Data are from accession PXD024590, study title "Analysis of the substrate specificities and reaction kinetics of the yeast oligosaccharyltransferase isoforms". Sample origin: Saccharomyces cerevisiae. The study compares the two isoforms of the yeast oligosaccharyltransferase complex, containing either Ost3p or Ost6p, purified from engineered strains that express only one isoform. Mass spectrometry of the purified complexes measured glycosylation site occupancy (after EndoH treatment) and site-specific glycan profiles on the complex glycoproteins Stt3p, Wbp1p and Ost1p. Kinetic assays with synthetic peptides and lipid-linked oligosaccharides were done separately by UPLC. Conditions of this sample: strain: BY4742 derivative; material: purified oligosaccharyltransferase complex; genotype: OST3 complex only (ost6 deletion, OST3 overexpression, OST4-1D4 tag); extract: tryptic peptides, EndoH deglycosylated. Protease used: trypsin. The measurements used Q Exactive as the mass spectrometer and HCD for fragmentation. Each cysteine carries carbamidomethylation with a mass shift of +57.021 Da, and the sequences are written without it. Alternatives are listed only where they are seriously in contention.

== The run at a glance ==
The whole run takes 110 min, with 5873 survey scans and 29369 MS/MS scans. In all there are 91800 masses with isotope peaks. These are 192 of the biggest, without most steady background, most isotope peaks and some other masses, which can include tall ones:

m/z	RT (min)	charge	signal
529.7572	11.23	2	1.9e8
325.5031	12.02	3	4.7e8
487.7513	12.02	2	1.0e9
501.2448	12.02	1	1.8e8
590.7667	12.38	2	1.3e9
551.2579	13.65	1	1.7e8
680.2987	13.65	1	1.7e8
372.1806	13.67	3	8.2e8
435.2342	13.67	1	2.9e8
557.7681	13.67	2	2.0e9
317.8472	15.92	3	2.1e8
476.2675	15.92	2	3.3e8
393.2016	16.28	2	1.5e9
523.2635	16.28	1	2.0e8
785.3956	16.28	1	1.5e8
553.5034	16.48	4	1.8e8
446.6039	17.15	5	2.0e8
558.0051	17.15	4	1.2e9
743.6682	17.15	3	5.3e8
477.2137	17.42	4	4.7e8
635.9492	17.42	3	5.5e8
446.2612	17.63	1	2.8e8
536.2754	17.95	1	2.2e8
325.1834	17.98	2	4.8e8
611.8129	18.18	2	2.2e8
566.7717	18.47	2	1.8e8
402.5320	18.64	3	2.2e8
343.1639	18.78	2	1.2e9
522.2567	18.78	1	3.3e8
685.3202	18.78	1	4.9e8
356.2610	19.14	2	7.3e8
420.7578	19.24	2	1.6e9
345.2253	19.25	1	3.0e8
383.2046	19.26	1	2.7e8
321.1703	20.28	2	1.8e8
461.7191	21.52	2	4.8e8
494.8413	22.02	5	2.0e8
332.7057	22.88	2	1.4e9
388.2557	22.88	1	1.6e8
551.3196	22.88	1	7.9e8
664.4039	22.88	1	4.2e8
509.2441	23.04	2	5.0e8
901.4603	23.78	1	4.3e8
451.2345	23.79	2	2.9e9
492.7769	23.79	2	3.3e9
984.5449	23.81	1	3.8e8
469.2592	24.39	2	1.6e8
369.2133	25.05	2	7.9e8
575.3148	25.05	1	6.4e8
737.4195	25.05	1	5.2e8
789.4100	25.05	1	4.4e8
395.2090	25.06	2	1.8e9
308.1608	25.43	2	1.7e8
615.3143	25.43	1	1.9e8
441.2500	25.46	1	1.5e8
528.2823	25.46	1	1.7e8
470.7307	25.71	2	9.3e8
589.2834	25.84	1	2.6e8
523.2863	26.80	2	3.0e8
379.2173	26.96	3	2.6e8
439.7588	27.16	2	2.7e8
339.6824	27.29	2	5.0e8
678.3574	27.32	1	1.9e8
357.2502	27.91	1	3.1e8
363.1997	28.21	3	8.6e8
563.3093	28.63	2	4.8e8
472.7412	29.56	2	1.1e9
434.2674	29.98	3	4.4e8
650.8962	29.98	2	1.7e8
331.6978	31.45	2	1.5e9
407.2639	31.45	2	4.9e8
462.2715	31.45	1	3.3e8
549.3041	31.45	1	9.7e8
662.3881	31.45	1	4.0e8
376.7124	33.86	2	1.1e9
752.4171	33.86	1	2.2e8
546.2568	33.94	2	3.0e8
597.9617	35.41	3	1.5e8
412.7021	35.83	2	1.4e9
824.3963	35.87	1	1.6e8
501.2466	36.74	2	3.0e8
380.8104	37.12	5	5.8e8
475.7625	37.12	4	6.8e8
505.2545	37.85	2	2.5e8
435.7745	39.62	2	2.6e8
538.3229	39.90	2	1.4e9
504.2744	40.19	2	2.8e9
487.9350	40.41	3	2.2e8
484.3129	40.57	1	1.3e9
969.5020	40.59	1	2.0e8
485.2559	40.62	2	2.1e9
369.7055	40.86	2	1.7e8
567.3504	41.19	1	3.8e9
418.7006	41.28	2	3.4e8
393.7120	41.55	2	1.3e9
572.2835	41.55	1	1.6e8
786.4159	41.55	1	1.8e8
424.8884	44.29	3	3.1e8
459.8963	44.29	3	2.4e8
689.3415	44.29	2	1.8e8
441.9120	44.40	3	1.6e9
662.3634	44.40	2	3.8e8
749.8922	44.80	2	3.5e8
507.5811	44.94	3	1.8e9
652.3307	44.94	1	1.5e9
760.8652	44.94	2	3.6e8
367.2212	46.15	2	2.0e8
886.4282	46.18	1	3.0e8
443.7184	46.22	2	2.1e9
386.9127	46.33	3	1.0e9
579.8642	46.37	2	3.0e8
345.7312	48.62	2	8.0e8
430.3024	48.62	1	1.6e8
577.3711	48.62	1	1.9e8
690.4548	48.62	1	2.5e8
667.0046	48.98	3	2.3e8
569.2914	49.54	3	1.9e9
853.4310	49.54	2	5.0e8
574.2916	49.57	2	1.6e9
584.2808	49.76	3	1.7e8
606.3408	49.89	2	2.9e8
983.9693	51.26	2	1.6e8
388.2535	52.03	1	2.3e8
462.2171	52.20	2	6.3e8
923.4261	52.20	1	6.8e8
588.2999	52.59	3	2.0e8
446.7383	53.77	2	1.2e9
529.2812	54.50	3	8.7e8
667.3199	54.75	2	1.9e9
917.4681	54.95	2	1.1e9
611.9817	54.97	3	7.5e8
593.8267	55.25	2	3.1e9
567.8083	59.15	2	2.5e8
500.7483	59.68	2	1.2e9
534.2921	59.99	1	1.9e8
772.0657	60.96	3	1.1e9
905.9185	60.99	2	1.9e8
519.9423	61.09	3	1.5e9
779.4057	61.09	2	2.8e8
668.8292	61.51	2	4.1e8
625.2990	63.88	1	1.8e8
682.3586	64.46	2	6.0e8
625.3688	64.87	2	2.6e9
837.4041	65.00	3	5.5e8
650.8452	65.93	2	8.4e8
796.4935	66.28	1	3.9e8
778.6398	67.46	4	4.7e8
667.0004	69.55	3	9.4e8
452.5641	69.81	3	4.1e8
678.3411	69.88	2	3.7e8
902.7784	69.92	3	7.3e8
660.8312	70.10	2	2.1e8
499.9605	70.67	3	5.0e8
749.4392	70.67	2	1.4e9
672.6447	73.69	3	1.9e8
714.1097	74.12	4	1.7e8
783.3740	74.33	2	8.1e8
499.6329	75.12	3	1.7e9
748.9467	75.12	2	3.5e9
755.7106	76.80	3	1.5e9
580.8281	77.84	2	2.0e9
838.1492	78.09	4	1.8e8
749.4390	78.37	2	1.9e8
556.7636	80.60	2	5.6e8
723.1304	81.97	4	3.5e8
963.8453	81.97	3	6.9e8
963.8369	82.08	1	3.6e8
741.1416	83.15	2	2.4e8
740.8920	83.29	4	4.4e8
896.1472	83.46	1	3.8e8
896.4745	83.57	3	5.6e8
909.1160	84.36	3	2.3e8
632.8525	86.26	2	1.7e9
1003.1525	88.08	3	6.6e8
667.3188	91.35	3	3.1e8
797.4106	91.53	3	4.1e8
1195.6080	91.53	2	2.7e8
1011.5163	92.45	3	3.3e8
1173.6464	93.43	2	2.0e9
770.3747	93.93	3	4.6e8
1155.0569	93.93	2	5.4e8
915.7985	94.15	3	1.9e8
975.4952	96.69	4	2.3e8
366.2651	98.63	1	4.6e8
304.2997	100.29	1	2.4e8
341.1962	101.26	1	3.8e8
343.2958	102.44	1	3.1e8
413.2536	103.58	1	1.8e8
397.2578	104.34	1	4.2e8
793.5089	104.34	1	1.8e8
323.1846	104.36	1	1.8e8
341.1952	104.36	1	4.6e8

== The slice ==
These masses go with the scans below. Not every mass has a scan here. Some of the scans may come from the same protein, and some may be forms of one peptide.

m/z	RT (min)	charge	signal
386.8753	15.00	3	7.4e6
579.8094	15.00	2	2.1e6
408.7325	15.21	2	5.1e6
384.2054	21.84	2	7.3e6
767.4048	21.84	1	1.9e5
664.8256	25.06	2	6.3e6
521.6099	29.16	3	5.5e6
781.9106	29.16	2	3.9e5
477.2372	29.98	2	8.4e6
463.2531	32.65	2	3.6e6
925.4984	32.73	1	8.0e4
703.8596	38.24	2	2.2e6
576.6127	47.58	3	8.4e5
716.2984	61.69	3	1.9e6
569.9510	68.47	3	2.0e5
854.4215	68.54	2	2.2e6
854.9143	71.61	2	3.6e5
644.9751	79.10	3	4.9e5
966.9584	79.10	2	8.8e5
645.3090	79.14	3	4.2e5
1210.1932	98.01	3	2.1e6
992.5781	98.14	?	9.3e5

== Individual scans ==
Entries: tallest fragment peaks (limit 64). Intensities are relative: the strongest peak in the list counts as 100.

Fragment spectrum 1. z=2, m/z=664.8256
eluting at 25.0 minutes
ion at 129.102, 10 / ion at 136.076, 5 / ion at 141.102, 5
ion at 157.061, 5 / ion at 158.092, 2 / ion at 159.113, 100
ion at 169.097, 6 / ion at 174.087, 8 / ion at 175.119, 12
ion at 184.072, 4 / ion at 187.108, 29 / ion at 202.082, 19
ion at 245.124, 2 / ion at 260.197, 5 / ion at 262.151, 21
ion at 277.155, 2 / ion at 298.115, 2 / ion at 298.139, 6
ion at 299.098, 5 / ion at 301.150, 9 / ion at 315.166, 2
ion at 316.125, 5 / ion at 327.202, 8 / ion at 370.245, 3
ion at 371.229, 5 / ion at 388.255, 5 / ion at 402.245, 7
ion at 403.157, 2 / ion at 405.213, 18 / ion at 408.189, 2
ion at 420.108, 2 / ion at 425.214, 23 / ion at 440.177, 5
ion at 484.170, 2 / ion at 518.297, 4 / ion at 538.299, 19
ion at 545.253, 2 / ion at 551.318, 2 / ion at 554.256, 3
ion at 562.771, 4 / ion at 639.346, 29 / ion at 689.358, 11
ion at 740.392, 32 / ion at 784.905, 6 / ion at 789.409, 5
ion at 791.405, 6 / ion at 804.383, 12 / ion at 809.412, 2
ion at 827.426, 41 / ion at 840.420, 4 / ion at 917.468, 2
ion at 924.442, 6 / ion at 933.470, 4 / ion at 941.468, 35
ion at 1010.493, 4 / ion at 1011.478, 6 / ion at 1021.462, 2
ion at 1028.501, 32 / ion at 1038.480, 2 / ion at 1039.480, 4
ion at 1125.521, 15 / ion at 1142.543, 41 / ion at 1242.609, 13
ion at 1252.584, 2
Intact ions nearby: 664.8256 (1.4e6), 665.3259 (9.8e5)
Assignments: 136.076: imm(Y); 158.092: y1-NH3; 159.113: a2; 169.097: b2-H2O; 174.087: internal NS-CO; 175.119: y1; 184.072: internal NS-H2O; 187.108: b2; 202.082: internal NS; 245.124: y2-NH3; 262.151: y2; 277.155: internal LY; 298.115: internal NSN-H2O; 301.150: b3; 316.125: internal NSN; 403.157: internal NSNS; 405.213: y7-H2O^2; 408.189: y3-NH3; 425.214: y3; 538.299: y4; 562.771: y10-H2O^2; 639.346: y5; 740.392: y6; 809.412: y7-H2O; 827.426: y7; 924.442: y8-NH3; 941.468: y8; 1010.493: y9-H2O; 1011.478: y9-NH3; 1028.501: y9; 1125.521: y10-NH3; 1142.543: y10
Possible sequences:
1. SVNSNSTTLYSR	99%
Source protein: Guanine-nucleotide exchange factor YEL1 (YEL1, P34225)

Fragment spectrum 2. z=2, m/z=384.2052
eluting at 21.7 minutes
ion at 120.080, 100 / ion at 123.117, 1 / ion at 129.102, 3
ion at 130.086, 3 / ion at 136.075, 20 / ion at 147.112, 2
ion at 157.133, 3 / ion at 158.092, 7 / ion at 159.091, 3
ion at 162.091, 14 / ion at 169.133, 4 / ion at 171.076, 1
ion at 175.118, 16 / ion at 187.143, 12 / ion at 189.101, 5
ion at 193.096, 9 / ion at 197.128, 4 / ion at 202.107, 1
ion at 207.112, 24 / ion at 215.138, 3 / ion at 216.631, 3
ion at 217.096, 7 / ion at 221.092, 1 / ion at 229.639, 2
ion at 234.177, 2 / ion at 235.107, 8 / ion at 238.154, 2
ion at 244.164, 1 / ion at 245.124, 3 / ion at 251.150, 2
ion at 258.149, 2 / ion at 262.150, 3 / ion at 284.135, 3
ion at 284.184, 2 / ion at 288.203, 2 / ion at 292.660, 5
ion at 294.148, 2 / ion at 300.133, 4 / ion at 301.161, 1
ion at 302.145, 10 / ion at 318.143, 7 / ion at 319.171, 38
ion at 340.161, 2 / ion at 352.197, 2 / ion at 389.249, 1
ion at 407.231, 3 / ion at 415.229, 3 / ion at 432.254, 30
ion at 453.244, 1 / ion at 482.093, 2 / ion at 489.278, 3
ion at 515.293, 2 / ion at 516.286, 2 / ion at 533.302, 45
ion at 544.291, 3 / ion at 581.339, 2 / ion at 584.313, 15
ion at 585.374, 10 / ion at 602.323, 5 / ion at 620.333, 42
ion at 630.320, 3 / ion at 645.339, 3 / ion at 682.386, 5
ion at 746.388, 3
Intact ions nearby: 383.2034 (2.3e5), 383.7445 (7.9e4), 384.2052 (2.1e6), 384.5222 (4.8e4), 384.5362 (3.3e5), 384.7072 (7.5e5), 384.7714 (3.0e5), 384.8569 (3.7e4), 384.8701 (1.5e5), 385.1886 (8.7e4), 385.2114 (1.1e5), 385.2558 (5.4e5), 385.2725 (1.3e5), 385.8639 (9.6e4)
Assignments: 120.080: imm(F); 158.092: y1-NH3; 175.118: y1; 187.143: internal TL-CO; 197.128: internal TL-H2O; 207.112: a2; 215.138: internal TL; 216.631: y4^2; 217.096: b2-H2O; 235.107: b2; 245.124: y2-NH3; 258.149: y5-H2O^2; 262.150: y2; 301.161: y3-H2O; 302.145: y3-NH3; 318.143: b3-H2O; 319.171: y3; 415.229: y4-NH3; 432.254: y4; 515.293: y5-H2O; 533.302: y5; 602.323: y6-H2O; 620.333: y6
Possible sequences:
1. FSTLGSR	99%
Source protein: Guanine-nucleotide exchange factor YEL1 (YEL1, P34225)

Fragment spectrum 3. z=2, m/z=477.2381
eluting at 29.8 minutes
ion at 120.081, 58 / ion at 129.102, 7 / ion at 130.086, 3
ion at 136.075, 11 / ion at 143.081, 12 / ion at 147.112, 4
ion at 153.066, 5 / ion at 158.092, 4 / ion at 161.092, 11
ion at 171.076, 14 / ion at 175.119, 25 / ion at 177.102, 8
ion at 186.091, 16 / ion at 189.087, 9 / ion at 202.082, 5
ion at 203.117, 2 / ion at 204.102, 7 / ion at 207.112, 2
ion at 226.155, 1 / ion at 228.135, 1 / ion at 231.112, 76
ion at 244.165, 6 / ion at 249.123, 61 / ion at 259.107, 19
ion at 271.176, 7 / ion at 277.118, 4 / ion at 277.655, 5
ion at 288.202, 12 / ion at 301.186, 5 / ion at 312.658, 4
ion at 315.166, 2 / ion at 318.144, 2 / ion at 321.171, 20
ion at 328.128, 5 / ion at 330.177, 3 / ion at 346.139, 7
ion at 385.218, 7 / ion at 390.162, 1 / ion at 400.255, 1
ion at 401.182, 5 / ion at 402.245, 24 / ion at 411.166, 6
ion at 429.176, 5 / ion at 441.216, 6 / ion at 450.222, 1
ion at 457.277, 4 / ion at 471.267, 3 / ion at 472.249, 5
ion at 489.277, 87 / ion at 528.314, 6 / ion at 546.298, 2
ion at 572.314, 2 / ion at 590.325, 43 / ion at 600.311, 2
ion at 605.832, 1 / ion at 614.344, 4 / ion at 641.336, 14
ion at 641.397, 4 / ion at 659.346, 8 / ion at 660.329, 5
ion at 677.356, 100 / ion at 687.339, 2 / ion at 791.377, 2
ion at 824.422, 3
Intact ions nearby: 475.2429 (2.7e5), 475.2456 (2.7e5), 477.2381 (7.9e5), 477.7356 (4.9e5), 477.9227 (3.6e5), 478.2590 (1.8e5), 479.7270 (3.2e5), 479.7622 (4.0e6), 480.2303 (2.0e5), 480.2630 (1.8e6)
Assignments: 120.081: imm(F); 158.092: y1-NH3; 161.092: internal ST-CO; 171.076: internal ST-H2O; 175.119: y1; 189.087: internal ST; 202.082: internal SN; 228.135: internal NL; 249.123: a2; 259.107: b2-H2O; 271.176: y2-NH3; 277.118: b2; 288.202: y2; 315.166: internal SNL; 330.177: y6-H2O^2; 346.139: b3-H2O; 385.218: y3-NH3; 390.162: internal STSN; 402.245: y3; 471.267: y4-H2O; 472.249: y4-NH3; 489.277: y4; 572.314: y5-H2O; 590.325: y5; 659.346: y6-H2O; 660.329: y6-NH3; 677.356: y6; 824.422: y7
Possible sequences:
1. EFSTSNLR	99%
Source protein: Guanine-nucleotide exchange factor YEL1 (YEL1, P34225)

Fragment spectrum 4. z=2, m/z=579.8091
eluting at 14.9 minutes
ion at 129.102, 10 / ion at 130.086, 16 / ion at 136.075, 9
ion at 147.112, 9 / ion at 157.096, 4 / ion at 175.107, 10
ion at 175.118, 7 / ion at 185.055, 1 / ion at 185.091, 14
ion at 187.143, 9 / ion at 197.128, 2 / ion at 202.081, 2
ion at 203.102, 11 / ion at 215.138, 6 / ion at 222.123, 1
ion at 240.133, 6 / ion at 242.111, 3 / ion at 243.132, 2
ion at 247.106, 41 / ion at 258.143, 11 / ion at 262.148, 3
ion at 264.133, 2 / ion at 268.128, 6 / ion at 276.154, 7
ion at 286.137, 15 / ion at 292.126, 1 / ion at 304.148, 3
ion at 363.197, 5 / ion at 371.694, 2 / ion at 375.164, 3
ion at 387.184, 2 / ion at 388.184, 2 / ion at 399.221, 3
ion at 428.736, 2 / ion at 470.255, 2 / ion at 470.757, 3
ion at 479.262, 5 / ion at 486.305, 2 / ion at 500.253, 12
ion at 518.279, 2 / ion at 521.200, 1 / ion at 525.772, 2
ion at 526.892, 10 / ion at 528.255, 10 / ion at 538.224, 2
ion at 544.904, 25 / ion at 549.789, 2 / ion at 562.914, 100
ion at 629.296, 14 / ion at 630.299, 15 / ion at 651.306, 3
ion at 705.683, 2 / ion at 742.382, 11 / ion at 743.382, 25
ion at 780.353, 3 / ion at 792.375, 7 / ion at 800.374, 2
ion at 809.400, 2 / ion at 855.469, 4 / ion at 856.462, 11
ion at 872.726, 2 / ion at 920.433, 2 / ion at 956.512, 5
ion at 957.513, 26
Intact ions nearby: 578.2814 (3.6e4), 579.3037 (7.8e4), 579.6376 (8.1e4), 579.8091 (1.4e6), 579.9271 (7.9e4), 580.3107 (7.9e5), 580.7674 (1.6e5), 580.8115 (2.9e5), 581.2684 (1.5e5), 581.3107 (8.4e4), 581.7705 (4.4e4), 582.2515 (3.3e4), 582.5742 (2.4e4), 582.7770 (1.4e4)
Assignments: 175.107: a2; 175.118: y1; 185.091: b2-H2O; 203.102: b2; 262.148: y2; 276.154: a3; 286.137: b3-H2O; 304.148: b3; 363.197: y3; 371.694: y6^2; 399.221: b4-H2O; 500.253: y4; 629.296: y5; 742.382: y6; 855.469: y7; 956.512: y8
Possible sequences:
1. TTTLIEHTSR	99%
Source protein: Guanine-nucleotide exchange factor YEL1 (YEL1, P34225)

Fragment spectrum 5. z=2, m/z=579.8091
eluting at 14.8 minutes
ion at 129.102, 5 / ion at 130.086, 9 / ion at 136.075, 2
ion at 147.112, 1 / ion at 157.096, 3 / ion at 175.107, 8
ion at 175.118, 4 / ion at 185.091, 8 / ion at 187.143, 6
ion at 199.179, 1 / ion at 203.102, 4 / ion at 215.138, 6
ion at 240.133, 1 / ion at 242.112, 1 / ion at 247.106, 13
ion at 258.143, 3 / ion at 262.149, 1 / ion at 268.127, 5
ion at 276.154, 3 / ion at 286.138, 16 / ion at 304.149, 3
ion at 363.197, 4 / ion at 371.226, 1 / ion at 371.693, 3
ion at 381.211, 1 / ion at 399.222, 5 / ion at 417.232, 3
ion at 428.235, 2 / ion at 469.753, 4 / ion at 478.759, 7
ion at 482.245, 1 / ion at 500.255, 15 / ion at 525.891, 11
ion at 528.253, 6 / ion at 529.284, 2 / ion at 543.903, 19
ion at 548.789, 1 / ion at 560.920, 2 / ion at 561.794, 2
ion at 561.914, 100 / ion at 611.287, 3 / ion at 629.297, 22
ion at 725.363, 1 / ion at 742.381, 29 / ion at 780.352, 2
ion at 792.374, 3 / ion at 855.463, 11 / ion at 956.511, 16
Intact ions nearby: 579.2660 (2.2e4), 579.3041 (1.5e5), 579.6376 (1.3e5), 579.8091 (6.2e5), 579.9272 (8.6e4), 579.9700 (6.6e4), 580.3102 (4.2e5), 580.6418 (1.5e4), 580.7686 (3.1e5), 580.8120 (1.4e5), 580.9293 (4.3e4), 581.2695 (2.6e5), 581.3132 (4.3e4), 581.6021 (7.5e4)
The same precursor as scan 4 and at about the same time. Recurring here: scan 4's y2, y3, y4, y5, y6, y6^2, y7 and y8.
Assignments: 175.107: a2; 175.118: y1; 185.091: b2-H2O; 187.143: internal TL-CO; 203.102: b2; 215.138: internal TL; 262.149: y2; 276.154: a3; 286.138: b3-H2O; 304.149: b3; 363.197: y3; 371.693: y6^2; 399.222: b4-H2O; 417.232: b4; 428.235: y7^2; 469.753: y8-H2O^2; 478.759: y8^2; 482.245: y4-H2O; 500.255: y4; 529.284: y9^2; 611.287: y5-H2O; 629.297: y5; 742.381: y6; 855.463: y7; 956.511: y8
Possible sequences:
1. TTTLIEHTSR	99%
Source protein: Guanine-nucleotide exchange factor YEL1 (YEL1, P34225)

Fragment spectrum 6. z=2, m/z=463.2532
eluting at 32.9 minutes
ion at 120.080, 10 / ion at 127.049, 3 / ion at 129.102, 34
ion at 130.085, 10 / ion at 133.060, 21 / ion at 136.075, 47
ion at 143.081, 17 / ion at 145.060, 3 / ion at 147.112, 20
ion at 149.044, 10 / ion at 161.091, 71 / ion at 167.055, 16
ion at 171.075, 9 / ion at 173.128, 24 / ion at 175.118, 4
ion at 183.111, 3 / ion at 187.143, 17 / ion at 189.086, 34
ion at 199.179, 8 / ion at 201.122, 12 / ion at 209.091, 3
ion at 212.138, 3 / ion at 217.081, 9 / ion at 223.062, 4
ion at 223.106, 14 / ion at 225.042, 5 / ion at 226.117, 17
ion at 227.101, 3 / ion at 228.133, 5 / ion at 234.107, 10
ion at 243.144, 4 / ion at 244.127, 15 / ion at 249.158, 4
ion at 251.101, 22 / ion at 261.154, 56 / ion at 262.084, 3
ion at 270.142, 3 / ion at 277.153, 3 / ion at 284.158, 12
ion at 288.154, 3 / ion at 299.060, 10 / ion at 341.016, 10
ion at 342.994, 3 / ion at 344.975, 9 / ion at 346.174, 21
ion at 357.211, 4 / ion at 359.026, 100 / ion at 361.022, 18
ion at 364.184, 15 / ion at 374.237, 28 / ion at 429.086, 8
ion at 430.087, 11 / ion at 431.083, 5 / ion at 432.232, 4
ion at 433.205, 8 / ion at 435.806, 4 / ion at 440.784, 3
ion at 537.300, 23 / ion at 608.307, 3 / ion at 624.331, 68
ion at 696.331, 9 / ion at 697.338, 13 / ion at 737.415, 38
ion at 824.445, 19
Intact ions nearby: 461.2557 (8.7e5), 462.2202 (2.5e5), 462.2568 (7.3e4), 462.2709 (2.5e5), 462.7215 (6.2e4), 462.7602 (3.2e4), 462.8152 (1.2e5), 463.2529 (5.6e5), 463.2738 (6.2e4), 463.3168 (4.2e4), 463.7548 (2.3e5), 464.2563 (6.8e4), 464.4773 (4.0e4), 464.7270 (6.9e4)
Assignments: 129.102: y1-H2O; 130.085: y1-NH3; 136.075: imm(Y); 147.112: y1; 161.091: a2; 171.075: b2-H2O; 173.128: internal SL-CO; 183.111: internal SL-H2O; 189.086: b2; 201.122: internal SL; 223.106: internal SY-CO; 228.133: internal LN; 243.144: y2-H2O; 244.127: y2-NH3; 249.158: internal YL-CO; 251.101: internal SY; 261.154: y2; 270.142: internal SLS-H2O; 277.153: internal YL; 284.158: b3-H2O; 288.154: internal SLS; 346.174: internal LSY-H2O; 357.211: y3-NH3; 364.184: internal LSY; 374.237: y3; 537.300: y4; 624.331: y5; 737.415: y6; 824.445: y7
Possible sequences:
1. TSLSYLNK	99%
Source protein: Guanine-nucleotide exchange factor YEL1 (YEL1, P34225)

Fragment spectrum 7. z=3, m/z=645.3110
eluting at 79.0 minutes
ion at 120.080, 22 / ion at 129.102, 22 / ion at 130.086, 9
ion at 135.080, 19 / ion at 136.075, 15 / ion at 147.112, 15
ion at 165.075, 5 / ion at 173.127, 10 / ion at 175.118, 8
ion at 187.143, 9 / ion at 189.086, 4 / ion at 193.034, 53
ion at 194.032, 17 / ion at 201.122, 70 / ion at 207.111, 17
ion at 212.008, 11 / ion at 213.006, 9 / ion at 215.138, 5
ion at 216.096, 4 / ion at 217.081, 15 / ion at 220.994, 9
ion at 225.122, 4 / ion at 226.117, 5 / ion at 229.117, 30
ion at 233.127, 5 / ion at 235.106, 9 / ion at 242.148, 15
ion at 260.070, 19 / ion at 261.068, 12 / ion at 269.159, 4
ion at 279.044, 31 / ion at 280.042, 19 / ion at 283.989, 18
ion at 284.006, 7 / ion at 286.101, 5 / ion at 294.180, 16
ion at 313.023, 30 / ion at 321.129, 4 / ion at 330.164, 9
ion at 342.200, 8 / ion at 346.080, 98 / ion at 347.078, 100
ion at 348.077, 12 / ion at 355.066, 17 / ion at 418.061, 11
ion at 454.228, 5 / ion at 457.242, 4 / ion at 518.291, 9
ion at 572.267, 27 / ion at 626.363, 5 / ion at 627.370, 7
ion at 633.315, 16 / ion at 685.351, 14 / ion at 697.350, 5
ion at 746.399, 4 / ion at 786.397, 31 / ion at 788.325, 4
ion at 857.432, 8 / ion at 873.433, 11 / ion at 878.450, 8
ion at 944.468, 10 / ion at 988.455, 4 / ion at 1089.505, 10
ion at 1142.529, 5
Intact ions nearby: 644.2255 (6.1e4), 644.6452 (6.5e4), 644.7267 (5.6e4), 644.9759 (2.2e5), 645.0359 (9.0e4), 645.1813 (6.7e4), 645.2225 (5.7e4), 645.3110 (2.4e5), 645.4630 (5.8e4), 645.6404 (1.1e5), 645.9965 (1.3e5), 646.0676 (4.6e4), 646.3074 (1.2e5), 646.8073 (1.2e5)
Assignments: 120.080: imm(F); 129.102: y1-H2O; 130.086: y1-NH3; 136.075: imm(Y); 147.112: y1; 201.122: a2; 229.117: b2; 294.180: y2; 330.164: internal TID; 342.200: b3; 457.242: y3; 572.267: y4; 685.351: y5; 786.397: y6; 857.432: y7; 944.468: y8; 1142.529: y10-H2O
Possible sequences:
1. DIIQSSETDSATIDYFK at M+1	99%
Source protein: Guanine-nucleotide exchange factor YEL1 (YEL1, P34225)

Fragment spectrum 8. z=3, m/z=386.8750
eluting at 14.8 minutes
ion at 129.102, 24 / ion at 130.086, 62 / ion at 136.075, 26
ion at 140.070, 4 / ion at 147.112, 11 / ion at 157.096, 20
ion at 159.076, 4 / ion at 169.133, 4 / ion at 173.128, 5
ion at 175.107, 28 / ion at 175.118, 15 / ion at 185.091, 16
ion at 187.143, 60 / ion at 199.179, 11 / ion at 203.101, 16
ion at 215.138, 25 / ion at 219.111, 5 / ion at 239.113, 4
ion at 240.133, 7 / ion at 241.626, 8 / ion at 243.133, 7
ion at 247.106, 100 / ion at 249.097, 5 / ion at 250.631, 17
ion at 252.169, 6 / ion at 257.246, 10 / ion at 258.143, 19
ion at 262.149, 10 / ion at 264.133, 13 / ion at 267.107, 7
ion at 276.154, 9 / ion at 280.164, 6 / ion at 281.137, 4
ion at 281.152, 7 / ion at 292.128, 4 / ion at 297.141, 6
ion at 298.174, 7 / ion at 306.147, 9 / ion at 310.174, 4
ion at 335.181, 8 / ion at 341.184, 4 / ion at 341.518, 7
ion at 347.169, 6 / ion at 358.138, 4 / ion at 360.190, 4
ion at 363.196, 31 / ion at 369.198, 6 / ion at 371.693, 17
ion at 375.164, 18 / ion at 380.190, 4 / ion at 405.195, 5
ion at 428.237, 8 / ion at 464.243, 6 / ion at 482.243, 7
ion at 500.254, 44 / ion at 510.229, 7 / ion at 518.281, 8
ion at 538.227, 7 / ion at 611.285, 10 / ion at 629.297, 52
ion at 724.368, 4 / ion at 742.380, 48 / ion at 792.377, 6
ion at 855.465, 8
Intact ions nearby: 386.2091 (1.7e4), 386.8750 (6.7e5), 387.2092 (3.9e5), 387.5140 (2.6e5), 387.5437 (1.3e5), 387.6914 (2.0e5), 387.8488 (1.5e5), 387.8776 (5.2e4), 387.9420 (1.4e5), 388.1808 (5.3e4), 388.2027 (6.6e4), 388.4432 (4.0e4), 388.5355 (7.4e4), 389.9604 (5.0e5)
Same neutral mass as scan 4, at another charge and at about the same time. The peaks in common include that scan's y1, y2, y3, y4, y5, y6, y6^2 and y7.
Assignments: 175.107: a2; 175.118: y1; 185.091: b2-H2O; 203.101: b2; 241.626: y4-H2O^2; 250.631: y4^2; 262.149: y2; 276.154: a3; 306.147: y5-H2O^2; 363.196: y3; 371.693: y6^2; 380.190: internal IEH; 428.237: y7^2; 482.243: y4-H2O; 500.254: y4; 611.285: y5-H2O; 629.297: y5; 724.368: y6-H2O; 742.380: y6; 855.465: y7
Possible sequences:
1. TTTLIEHTSR	99%
Source protein: Guanine-nucleotide exchange factor YEL1 (YEL1, P34225)

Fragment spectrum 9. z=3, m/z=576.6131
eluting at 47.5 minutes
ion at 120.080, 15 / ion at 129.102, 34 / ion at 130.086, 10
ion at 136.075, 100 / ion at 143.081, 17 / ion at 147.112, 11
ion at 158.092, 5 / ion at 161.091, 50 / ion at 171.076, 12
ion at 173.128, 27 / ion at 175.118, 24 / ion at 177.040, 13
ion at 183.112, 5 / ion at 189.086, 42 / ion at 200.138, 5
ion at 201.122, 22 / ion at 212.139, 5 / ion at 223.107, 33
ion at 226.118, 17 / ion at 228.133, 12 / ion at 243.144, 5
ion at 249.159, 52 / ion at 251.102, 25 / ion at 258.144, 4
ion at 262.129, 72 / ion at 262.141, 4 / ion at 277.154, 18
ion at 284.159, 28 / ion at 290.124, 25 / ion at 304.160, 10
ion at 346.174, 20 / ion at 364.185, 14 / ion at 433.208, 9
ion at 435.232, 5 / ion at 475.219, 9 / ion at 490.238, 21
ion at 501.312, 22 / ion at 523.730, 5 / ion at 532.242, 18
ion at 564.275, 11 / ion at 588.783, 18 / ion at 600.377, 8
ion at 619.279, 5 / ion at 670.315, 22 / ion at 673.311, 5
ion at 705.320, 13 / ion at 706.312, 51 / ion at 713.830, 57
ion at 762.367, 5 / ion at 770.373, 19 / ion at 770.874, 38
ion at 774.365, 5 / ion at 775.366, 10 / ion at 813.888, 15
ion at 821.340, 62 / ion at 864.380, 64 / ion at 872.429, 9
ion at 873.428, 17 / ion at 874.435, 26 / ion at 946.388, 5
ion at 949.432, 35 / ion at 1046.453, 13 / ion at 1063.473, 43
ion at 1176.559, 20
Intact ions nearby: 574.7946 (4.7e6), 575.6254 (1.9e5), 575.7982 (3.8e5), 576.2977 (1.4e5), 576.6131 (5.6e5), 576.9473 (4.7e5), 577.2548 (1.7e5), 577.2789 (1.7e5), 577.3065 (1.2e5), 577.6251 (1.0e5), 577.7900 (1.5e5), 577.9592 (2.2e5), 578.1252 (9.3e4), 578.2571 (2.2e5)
Relative to scan 6, this peptide measures about 802.33 Da heavier. Shared peaks include that scan's b2. Moved by the same mass: scan 6's y1 to 949.432 (y7 here), y2 to 1063.473 (y8 here), y3 to 1176.559 (y9 here).
Assignments: 136.075: imm(Y); 158.092: y1-NH3; 161.091: a2; 171.076: b2-H2O; 173.128: internal SL-CO; 175.118: y1; 183.112: internal SL-H2O; 189.086: b2; 200.138: internal LN-CO; 201.122: internal SL; 223.107: internal SY-CO; 228.133: internal LN; 243.144: internal NK; 249.159: internal YL-CO; 251.102: internal SY; 277.154: internal YL; 284.159: b3-H2O; 304.160: y2; 346.174: internal LSY-H2O; 364.185: internal LSY; 475.219: y7^2; 490.238: y3; 523.730: y8-NH3^2; 532.242: y8^2; 588.783: y9^2; 619.279: y4; 670.315: y10^2; 705.320: y11-NH3^2; 706.312: y5; 713.830: y11^2; 762.367: b7-NH3; 770.373: y12^2; 813.888: y13^2; 821.340: y6; 949.432: y7; 1046.453: y8-NH3; 1063.473: y8; 1176.559: y9
Possible sequences:
1. TSLSYLNKDSEWER	99%
Source protein: Guanine-nucleotide exchange factor YEL1 (YEL1, P34225)

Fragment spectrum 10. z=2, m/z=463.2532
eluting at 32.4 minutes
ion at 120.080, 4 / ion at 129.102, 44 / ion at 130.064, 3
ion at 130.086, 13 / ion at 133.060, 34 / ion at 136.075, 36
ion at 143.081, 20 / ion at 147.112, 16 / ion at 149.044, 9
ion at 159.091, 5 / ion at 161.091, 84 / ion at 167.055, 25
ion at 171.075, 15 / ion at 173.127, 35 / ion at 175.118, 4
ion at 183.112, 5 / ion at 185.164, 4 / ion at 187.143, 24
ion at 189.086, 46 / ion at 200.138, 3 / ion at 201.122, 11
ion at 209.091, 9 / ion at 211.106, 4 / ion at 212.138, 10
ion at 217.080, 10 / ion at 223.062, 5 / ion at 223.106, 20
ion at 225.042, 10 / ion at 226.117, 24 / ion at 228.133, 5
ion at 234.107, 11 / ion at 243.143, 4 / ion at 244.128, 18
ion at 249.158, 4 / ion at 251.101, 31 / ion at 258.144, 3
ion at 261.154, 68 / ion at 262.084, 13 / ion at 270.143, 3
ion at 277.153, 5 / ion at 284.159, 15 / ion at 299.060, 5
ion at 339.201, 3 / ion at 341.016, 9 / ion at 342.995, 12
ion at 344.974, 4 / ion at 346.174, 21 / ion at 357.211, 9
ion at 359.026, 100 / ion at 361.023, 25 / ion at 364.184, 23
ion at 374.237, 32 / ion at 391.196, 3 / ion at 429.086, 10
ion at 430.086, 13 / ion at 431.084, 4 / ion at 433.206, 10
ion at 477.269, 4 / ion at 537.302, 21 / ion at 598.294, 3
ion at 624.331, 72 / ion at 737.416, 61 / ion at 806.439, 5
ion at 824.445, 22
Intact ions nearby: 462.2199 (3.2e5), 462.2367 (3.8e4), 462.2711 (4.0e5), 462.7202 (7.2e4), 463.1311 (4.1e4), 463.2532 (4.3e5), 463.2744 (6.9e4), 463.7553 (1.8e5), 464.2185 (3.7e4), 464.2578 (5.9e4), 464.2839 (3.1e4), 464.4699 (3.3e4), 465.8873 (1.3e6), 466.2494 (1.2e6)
Same precursor as scan 6. Shared peaks include scan 6's b2, y1, y2, y3, y4, y5, y6 and y7.
Assignments: 129.102: y1-H2O; 130.086: y1-NH3; 136.075: imm(Y); 147.112: y1; 161.091: a2; 171.075: b2-H2O; 173.127: internal SL-CO; 183.112: internal SL-H2O; 189.086: b2; 200.138: internal LN-CO; 201.122: internal SL; 223.106: internal SY-CO; 228.133: internal LN; 243.143: y2-H2O; 244.128: y2-NH3; 249.158: internal YL-CO; 251.101: internal SY; 261.154: y2; 277.153: internal YL; 284.159: b3-H2O; 346.174: internal LSY-H2O; 357.211: y3-NH3; 364.184: internal LSY; 374.237: y3; 391.196: internal YLN; 477.269: internal LSYL; 537.302: y4; 624.331: y5; 737.416: y6; 806.439: y7-H2O; 824.445: y7
Possible sequences:
1. TSLSYLNK	99%
Source protein: Guanine-nucleotide exchange factor YEL1 (YEL1, P34225)

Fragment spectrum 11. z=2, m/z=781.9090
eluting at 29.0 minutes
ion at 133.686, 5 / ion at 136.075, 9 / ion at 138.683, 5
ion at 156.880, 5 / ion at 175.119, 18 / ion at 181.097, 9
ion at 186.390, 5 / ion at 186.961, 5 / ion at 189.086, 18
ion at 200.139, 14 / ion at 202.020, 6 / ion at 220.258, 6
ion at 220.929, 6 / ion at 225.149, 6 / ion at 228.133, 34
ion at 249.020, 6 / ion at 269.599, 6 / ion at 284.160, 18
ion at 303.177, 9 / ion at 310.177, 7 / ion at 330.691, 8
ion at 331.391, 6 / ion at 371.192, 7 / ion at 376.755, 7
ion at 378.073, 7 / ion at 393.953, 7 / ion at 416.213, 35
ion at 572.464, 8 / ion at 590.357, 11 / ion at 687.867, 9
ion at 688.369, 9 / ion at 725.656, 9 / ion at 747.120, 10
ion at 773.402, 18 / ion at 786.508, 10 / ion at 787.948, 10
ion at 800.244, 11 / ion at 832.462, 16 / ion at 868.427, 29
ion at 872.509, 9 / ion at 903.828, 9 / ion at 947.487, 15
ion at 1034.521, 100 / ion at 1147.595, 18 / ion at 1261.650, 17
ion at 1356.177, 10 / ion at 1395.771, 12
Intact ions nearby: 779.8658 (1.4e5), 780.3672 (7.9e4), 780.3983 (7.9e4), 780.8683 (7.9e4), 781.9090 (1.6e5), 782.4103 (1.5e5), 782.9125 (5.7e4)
Assignments: 175.119: y1; 189.086: b2; 200.139: internal IN-CO; 228.133: internal IN; 284.160: b3-H2O; 416.213: b4; 590.357: y5; 687.867: y12^2; 688.369: y12^2 13C; 773.402: precursor-NH3^2; 832.462: y7; 947.487: y8; 1034.521: y9; 1147.595: y10; 1261.650: y11
Possible sequences:
1. TSINISDNQSSLKR	99%
Source protein: Guanine-nucleotide exchange factor YEL1 (YEL1, P34225)

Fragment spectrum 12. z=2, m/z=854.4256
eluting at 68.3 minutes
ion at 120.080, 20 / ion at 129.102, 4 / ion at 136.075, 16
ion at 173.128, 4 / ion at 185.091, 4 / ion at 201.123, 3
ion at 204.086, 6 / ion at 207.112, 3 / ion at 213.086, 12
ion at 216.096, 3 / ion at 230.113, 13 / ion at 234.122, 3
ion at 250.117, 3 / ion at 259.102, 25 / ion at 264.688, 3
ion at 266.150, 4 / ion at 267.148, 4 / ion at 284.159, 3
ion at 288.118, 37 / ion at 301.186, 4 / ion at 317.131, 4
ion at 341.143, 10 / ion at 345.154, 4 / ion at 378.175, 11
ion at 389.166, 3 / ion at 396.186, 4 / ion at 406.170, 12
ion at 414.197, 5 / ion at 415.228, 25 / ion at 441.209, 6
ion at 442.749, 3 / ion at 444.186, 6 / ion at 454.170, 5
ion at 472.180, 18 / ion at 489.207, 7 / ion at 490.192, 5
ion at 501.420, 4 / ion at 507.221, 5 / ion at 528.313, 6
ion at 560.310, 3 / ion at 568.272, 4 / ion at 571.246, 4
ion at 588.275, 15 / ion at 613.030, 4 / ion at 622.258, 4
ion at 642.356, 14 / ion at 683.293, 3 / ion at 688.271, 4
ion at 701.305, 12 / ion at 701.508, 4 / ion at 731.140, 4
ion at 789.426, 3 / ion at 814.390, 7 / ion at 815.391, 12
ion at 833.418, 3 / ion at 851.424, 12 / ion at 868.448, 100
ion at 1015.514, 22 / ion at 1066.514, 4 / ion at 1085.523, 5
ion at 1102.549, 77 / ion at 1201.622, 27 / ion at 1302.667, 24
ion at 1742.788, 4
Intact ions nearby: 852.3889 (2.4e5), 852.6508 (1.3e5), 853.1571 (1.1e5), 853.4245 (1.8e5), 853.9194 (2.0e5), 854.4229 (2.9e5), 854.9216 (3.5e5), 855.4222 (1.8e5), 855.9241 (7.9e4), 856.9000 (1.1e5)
Assignments: 120.080: imm(F); 129.102: y1-H2O; 173.128: internal TV-CO; 201.123: internal TV; 259.102: b3; 284.159: y3-NH3; 301.186: y3; 341.143: internal PEN; 378.175: a4; 406.170: b4; 415.228: y4; 489.207: b5-H2O; 490.192: b5-NH3; 507.221: b5; 528.313: y5; 568.272: internal PENIN; 588.275: b6-H2O; 642.356: y6; 851.424: y8-NH3; 868.448: y8; 1015.514: y9; 1085.523: y10-NH3; 1102.549: y10; 1201.622: y11; 1302.667: y12
Possible sequences:
1. SGNFTVSFPENINGPK	90%
Source protein: Guanine-nucleotide exchange factor YEL1 (YEL1, P34225)

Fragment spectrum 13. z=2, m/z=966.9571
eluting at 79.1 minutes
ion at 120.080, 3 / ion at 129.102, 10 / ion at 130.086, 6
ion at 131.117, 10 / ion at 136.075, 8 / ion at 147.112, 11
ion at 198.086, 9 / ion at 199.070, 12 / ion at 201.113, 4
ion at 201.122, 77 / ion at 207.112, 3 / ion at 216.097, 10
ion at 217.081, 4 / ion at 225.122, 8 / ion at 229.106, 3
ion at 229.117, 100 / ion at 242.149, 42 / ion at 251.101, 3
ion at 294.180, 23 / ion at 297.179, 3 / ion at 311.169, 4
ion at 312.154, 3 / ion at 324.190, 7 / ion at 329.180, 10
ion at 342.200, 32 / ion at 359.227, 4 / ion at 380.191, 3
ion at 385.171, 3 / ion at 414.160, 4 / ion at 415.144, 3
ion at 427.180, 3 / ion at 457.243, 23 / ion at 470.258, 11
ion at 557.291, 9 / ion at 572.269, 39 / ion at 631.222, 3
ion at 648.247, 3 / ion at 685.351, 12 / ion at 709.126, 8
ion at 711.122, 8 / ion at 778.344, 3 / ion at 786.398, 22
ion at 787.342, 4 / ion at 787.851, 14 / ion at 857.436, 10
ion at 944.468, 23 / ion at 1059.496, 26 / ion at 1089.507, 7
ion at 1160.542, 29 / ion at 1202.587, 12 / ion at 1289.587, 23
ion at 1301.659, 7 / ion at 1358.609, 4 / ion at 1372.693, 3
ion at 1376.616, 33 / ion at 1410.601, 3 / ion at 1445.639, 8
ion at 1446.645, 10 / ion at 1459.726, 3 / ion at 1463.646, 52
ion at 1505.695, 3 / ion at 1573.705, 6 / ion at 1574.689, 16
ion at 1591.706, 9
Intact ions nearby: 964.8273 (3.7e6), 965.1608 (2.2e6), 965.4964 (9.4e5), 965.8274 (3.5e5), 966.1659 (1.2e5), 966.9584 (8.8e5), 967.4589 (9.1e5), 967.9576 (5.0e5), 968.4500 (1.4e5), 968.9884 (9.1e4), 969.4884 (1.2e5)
Assignments: 120.080: imm(F); 129.102: y1-H2O; 130.086: y1-NH3; 136.075: imm(Y); 147.112: y1; 198.086: internal QS-H2O; 199.070: internal SE-H2O; 201.122: a2; 216.097: internal QS; 217.081: internal SE; 229.117: b2; 242.149: internal IQ; 294.180: y2; 311.169: internal IQS-H2O; 324.190: b3-H2O; 329.180: internal IQS; 342.200: b3; 457.243: y3; 470.258: b4; 557.291: b5; 572.269: y4; 685.351: y5; 786.398: y6; 857.436: y7; 944.468: y8; 1059.496: y9; 1160.542: y10; 1289.587: y11; 1358.609: y12-H2O; 1376.616: y12; 1445.639: y13-H2O; 1446.645: y13-H2O 13C; 1463.646: y13; 1573.705: y14-H2O; 1574.689: y14-NH3; 1591.706: y14
Possible sequences:
1. DIIQSSETDSATIDYFK	99%
Source protein: Guanine-nucleotide exchange factor YEL1 (YEL1, P34225)

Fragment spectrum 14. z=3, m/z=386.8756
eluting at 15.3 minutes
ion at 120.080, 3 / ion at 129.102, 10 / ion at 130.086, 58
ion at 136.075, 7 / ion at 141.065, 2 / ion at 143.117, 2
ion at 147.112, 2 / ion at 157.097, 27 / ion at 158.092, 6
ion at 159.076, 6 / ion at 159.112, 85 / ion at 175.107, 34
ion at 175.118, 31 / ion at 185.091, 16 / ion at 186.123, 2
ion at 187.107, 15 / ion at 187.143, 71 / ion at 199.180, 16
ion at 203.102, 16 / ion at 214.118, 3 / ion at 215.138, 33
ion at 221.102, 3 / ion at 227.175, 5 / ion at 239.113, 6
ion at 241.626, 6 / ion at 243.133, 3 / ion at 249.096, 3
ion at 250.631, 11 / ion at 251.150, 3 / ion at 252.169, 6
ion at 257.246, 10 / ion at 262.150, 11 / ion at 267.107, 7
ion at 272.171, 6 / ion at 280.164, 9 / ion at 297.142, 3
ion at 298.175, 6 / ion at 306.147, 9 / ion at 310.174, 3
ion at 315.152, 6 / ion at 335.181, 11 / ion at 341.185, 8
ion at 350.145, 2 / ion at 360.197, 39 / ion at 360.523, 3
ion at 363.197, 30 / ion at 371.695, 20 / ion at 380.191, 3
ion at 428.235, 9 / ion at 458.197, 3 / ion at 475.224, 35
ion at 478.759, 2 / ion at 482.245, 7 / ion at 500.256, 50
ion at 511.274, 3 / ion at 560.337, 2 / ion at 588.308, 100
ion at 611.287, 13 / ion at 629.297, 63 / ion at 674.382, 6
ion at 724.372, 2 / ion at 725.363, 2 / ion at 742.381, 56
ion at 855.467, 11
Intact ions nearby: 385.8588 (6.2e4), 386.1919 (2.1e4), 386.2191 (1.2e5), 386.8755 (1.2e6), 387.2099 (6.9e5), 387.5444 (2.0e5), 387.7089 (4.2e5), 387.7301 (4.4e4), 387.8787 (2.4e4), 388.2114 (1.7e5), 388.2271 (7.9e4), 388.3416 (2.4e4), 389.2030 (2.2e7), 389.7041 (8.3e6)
The same neutral mass as scan 4, in a different charge state and at about the same time. The peaks in common include scan 4's y1, y2, y3, y4, y5, y6, y6^2 and y7.
Assignments: 158.092: y1-NH3; 175.107: a2; 175.118: y1; 185.091: b2-H2O; 203.102: b2; 241.626: y4-H2O^2; 250.631: y4^2; 262.150: y2; 306.147: y5-H2O^2; 315.152: y5^2; 363.197: y3; 371.695: y6^2; 380.191: internal IEH; 428.235: y7^2; 478.759: y8^2; 482.245: y4-H2O; 500.256: y4; 611.287: y5-H2O; 629.297: y5; 724.372: y6-H2O; 742.381: y6; 855.467: y7
Possible sequences:
1. TTTLIEHTSR	99%
Source protein: Guanine-nucleotide exchange factor YEL1 (YEL1, P34225)

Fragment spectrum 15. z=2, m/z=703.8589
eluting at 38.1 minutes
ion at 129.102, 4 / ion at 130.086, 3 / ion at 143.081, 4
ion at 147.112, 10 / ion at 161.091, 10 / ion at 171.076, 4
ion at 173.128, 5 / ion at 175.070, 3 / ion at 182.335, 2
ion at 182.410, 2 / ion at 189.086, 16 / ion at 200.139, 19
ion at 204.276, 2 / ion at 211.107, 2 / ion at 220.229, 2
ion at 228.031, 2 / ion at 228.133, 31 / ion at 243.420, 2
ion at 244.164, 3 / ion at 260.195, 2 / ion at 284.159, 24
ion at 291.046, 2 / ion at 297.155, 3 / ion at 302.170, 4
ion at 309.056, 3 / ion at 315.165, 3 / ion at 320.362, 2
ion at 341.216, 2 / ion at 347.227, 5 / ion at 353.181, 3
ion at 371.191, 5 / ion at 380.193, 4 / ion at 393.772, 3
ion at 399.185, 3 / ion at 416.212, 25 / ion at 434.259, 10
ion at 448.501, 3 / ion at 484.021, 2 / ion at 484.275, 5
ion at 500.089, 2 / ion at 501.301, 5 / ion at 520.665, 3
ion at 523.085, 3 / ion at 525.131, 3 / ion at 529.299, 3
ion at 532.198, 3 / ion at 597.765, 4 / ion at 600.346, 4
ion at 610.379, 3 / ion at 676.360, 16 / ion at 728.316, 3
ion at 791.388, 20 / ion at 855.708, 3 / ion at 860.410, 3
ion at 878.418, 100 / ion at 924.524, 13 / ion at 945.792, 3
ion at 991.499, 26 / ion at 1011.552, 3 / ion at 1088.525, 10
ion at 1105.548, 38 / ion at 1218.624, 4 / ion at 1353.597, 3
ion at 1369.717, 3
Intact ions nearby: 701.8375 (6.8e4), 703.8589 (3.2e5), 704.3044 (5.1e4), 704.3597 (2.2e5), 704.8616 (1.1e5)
Against scan 11, the neutral mass is about 156.10 Da lighter. Recurring here: scan 11's b2 and b4. Shifted by that mass: scan 11's y5 to 434.259 (y4 here), y7 to 676.360 (y6 here), y8 to 791.388 (y7 here), y9 to 878.418 (y8 here), y10 to 991.499 (y9 here).
Assignments: 129.102: y1-H2O; 130.086: y1-NH3; 147.112: y1; 161.091: a2; 171.076: b2-H2O; 175.070: internal SS; 189.086: b2; 200.139: internal IN-CO; 228.133: internal IN; 260.195: y2; 284.159: b3-H2O; 297.155: internal SIN-H2O; 302.170: b3; 315.165: internal SIN; 341.216: internal INI; 347.227: y3; 399.185: b4-NH3; 416.212: b4; 434.259: y4; 501.301: a5; 529.299: b5; 676.360: y6; 791.388: y7; 860.410: y8-H2O; 878.418: y8; 991.499: y9; 1088.525: y10-NH3; 1105.548: y10; 1218.624: y11
Possible sequences:
1. TSINISDNQSSLK	99%
Source protein: Guanine-nucleotide exchange factor YEL1 (YEL1, P34225)

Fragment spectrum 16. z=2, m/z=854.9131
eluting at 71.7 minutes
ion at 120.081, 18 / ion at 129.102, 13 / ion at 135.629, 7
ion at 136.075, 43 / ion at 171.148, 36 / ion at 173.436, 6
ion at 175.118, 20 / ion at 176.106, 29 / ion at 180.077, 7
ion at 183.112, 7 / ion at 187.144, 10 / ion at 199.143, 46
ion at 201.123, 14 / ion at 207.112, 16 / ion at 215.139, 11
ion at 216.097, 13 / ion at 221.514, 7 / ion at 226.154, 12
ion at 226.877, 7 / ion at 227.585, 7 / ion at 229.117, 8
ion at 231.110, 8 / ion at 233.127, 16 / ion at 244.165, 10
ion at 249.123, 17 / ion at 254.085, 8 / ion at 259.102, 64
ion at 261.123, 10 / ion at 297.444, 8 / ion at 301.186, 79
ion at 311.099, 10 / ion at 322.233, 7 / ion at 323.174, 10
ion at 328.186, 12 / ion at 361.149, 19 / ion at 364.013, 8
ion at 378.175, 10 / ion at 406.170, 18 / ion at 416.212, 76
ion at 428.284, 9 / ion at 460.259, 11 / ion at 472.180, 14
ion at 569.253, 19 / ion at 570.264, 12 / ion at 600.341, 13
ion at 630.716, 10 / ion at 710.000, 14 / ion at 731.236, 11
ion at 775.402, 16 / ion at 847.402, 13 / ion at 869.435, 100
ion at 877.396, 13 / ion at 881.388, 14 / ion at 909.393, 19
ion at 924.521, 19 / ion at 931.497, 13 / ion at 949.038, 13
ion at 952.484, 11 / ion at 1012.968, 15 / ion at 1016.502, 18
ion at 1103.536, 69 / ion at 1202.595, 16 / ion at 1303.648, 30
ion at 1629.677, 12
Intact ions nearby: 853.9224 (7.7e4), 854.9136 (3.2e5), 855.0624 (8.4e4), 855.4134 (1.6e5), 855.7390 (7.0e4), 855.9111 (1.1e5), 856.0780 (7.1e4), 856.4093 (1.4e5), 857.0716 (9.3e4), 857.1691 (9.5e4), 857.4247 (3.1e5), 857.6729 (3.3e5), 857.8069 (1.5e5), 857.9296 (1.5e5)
Compared with scan 12, this peptide measures about 0.97 Da heavier. Recurring here: that scan's b3, b4 and y3. Shifted by that mass: scan 12's y4 to 416.212, y8 to 869.435, y9 to 1016.502, y10 to 1103.536, y11 to 1202.595.
Assignments: 120.081: imm(F); 129.102: y1-H2O; 183.112: internal TV-H2O; 201.123: internal TV; 226.154: y2-H2O; 229.117: internal IN(deam); 231.110: a3; 244.165: y2; 249.123: internal FT; 259.102: b3; 301.186: y3; 378.175: a4; 406.170: b4; 416.212: y4; 569.253: internal PENIN(deam); 869.435: y8; 1016.502: y9; 1103.536: y10; 1202.595: y11; 1303.648: y12
Possible sequences:
1. SGNFTVSFPENIN(deam)GPK	99%
Source protein: Guanine-nucleotide exchange factor YEL1 (YEL1, P34225)

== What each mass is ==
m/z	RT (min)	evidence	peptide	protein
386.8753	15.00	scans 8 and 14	TTTLIEHTSR	YEL1
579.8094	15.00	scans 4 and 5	TTTLIEHTSR	YEL1
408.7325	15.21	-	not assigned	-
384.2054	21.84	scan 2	FSTLGSR	YEL1
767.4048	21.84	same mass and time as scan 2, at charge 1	FSTLGSR	YEL1
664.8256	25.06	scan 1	SVNSNSTTLYSR	YEL1
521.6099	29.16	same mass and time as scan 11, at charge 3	TSINISDNQSSLKR	YEL1
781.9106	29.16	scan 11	TSINISDNQSSLKR	YEL1
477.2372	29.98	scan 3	EFSTSNLR	YEL1
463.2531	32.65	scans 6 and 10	TSLSYLNK	YEL1
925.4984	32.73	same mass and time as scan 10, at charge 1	TSLSYLNK	YEL1
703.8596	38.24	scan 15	TSINISDNQSSLK	YEL1
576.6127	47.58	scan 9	TSLSYLNKDSEWER	YEL1
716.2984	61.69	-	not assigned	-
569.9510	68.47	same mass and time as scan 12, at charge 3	SGNFTVSFPENINGPK	YEL1
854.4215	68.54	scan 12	SGNFTVSFPENINGPK	YEL1
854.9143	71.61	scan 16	SGNFTVSFPENIN(deam)GPK	YEL1
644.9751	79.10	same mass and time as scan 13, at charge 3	DIIQSSETDSATIDYFK	YEL1
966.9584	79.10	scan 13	DIIQSSETDSATIDYFK	YEL1
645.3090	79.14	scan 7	DIIQSSETDSATIDYFK at M+1	YEL1
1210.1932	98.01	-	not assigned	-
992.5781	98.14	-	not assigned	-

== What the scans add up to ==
- Scans 1, 2, 3, 4, 5, 6, 7, 8, 9, 10, 11, 12, 13, 14, 15 and 16: 10 peptides of Guanine-nucleotide exchange factor YEL1 (YEL1, P34225). These scans cover residues 274-314, 405-414, 416-429, 450-466 and 509-524 of its 687 residues.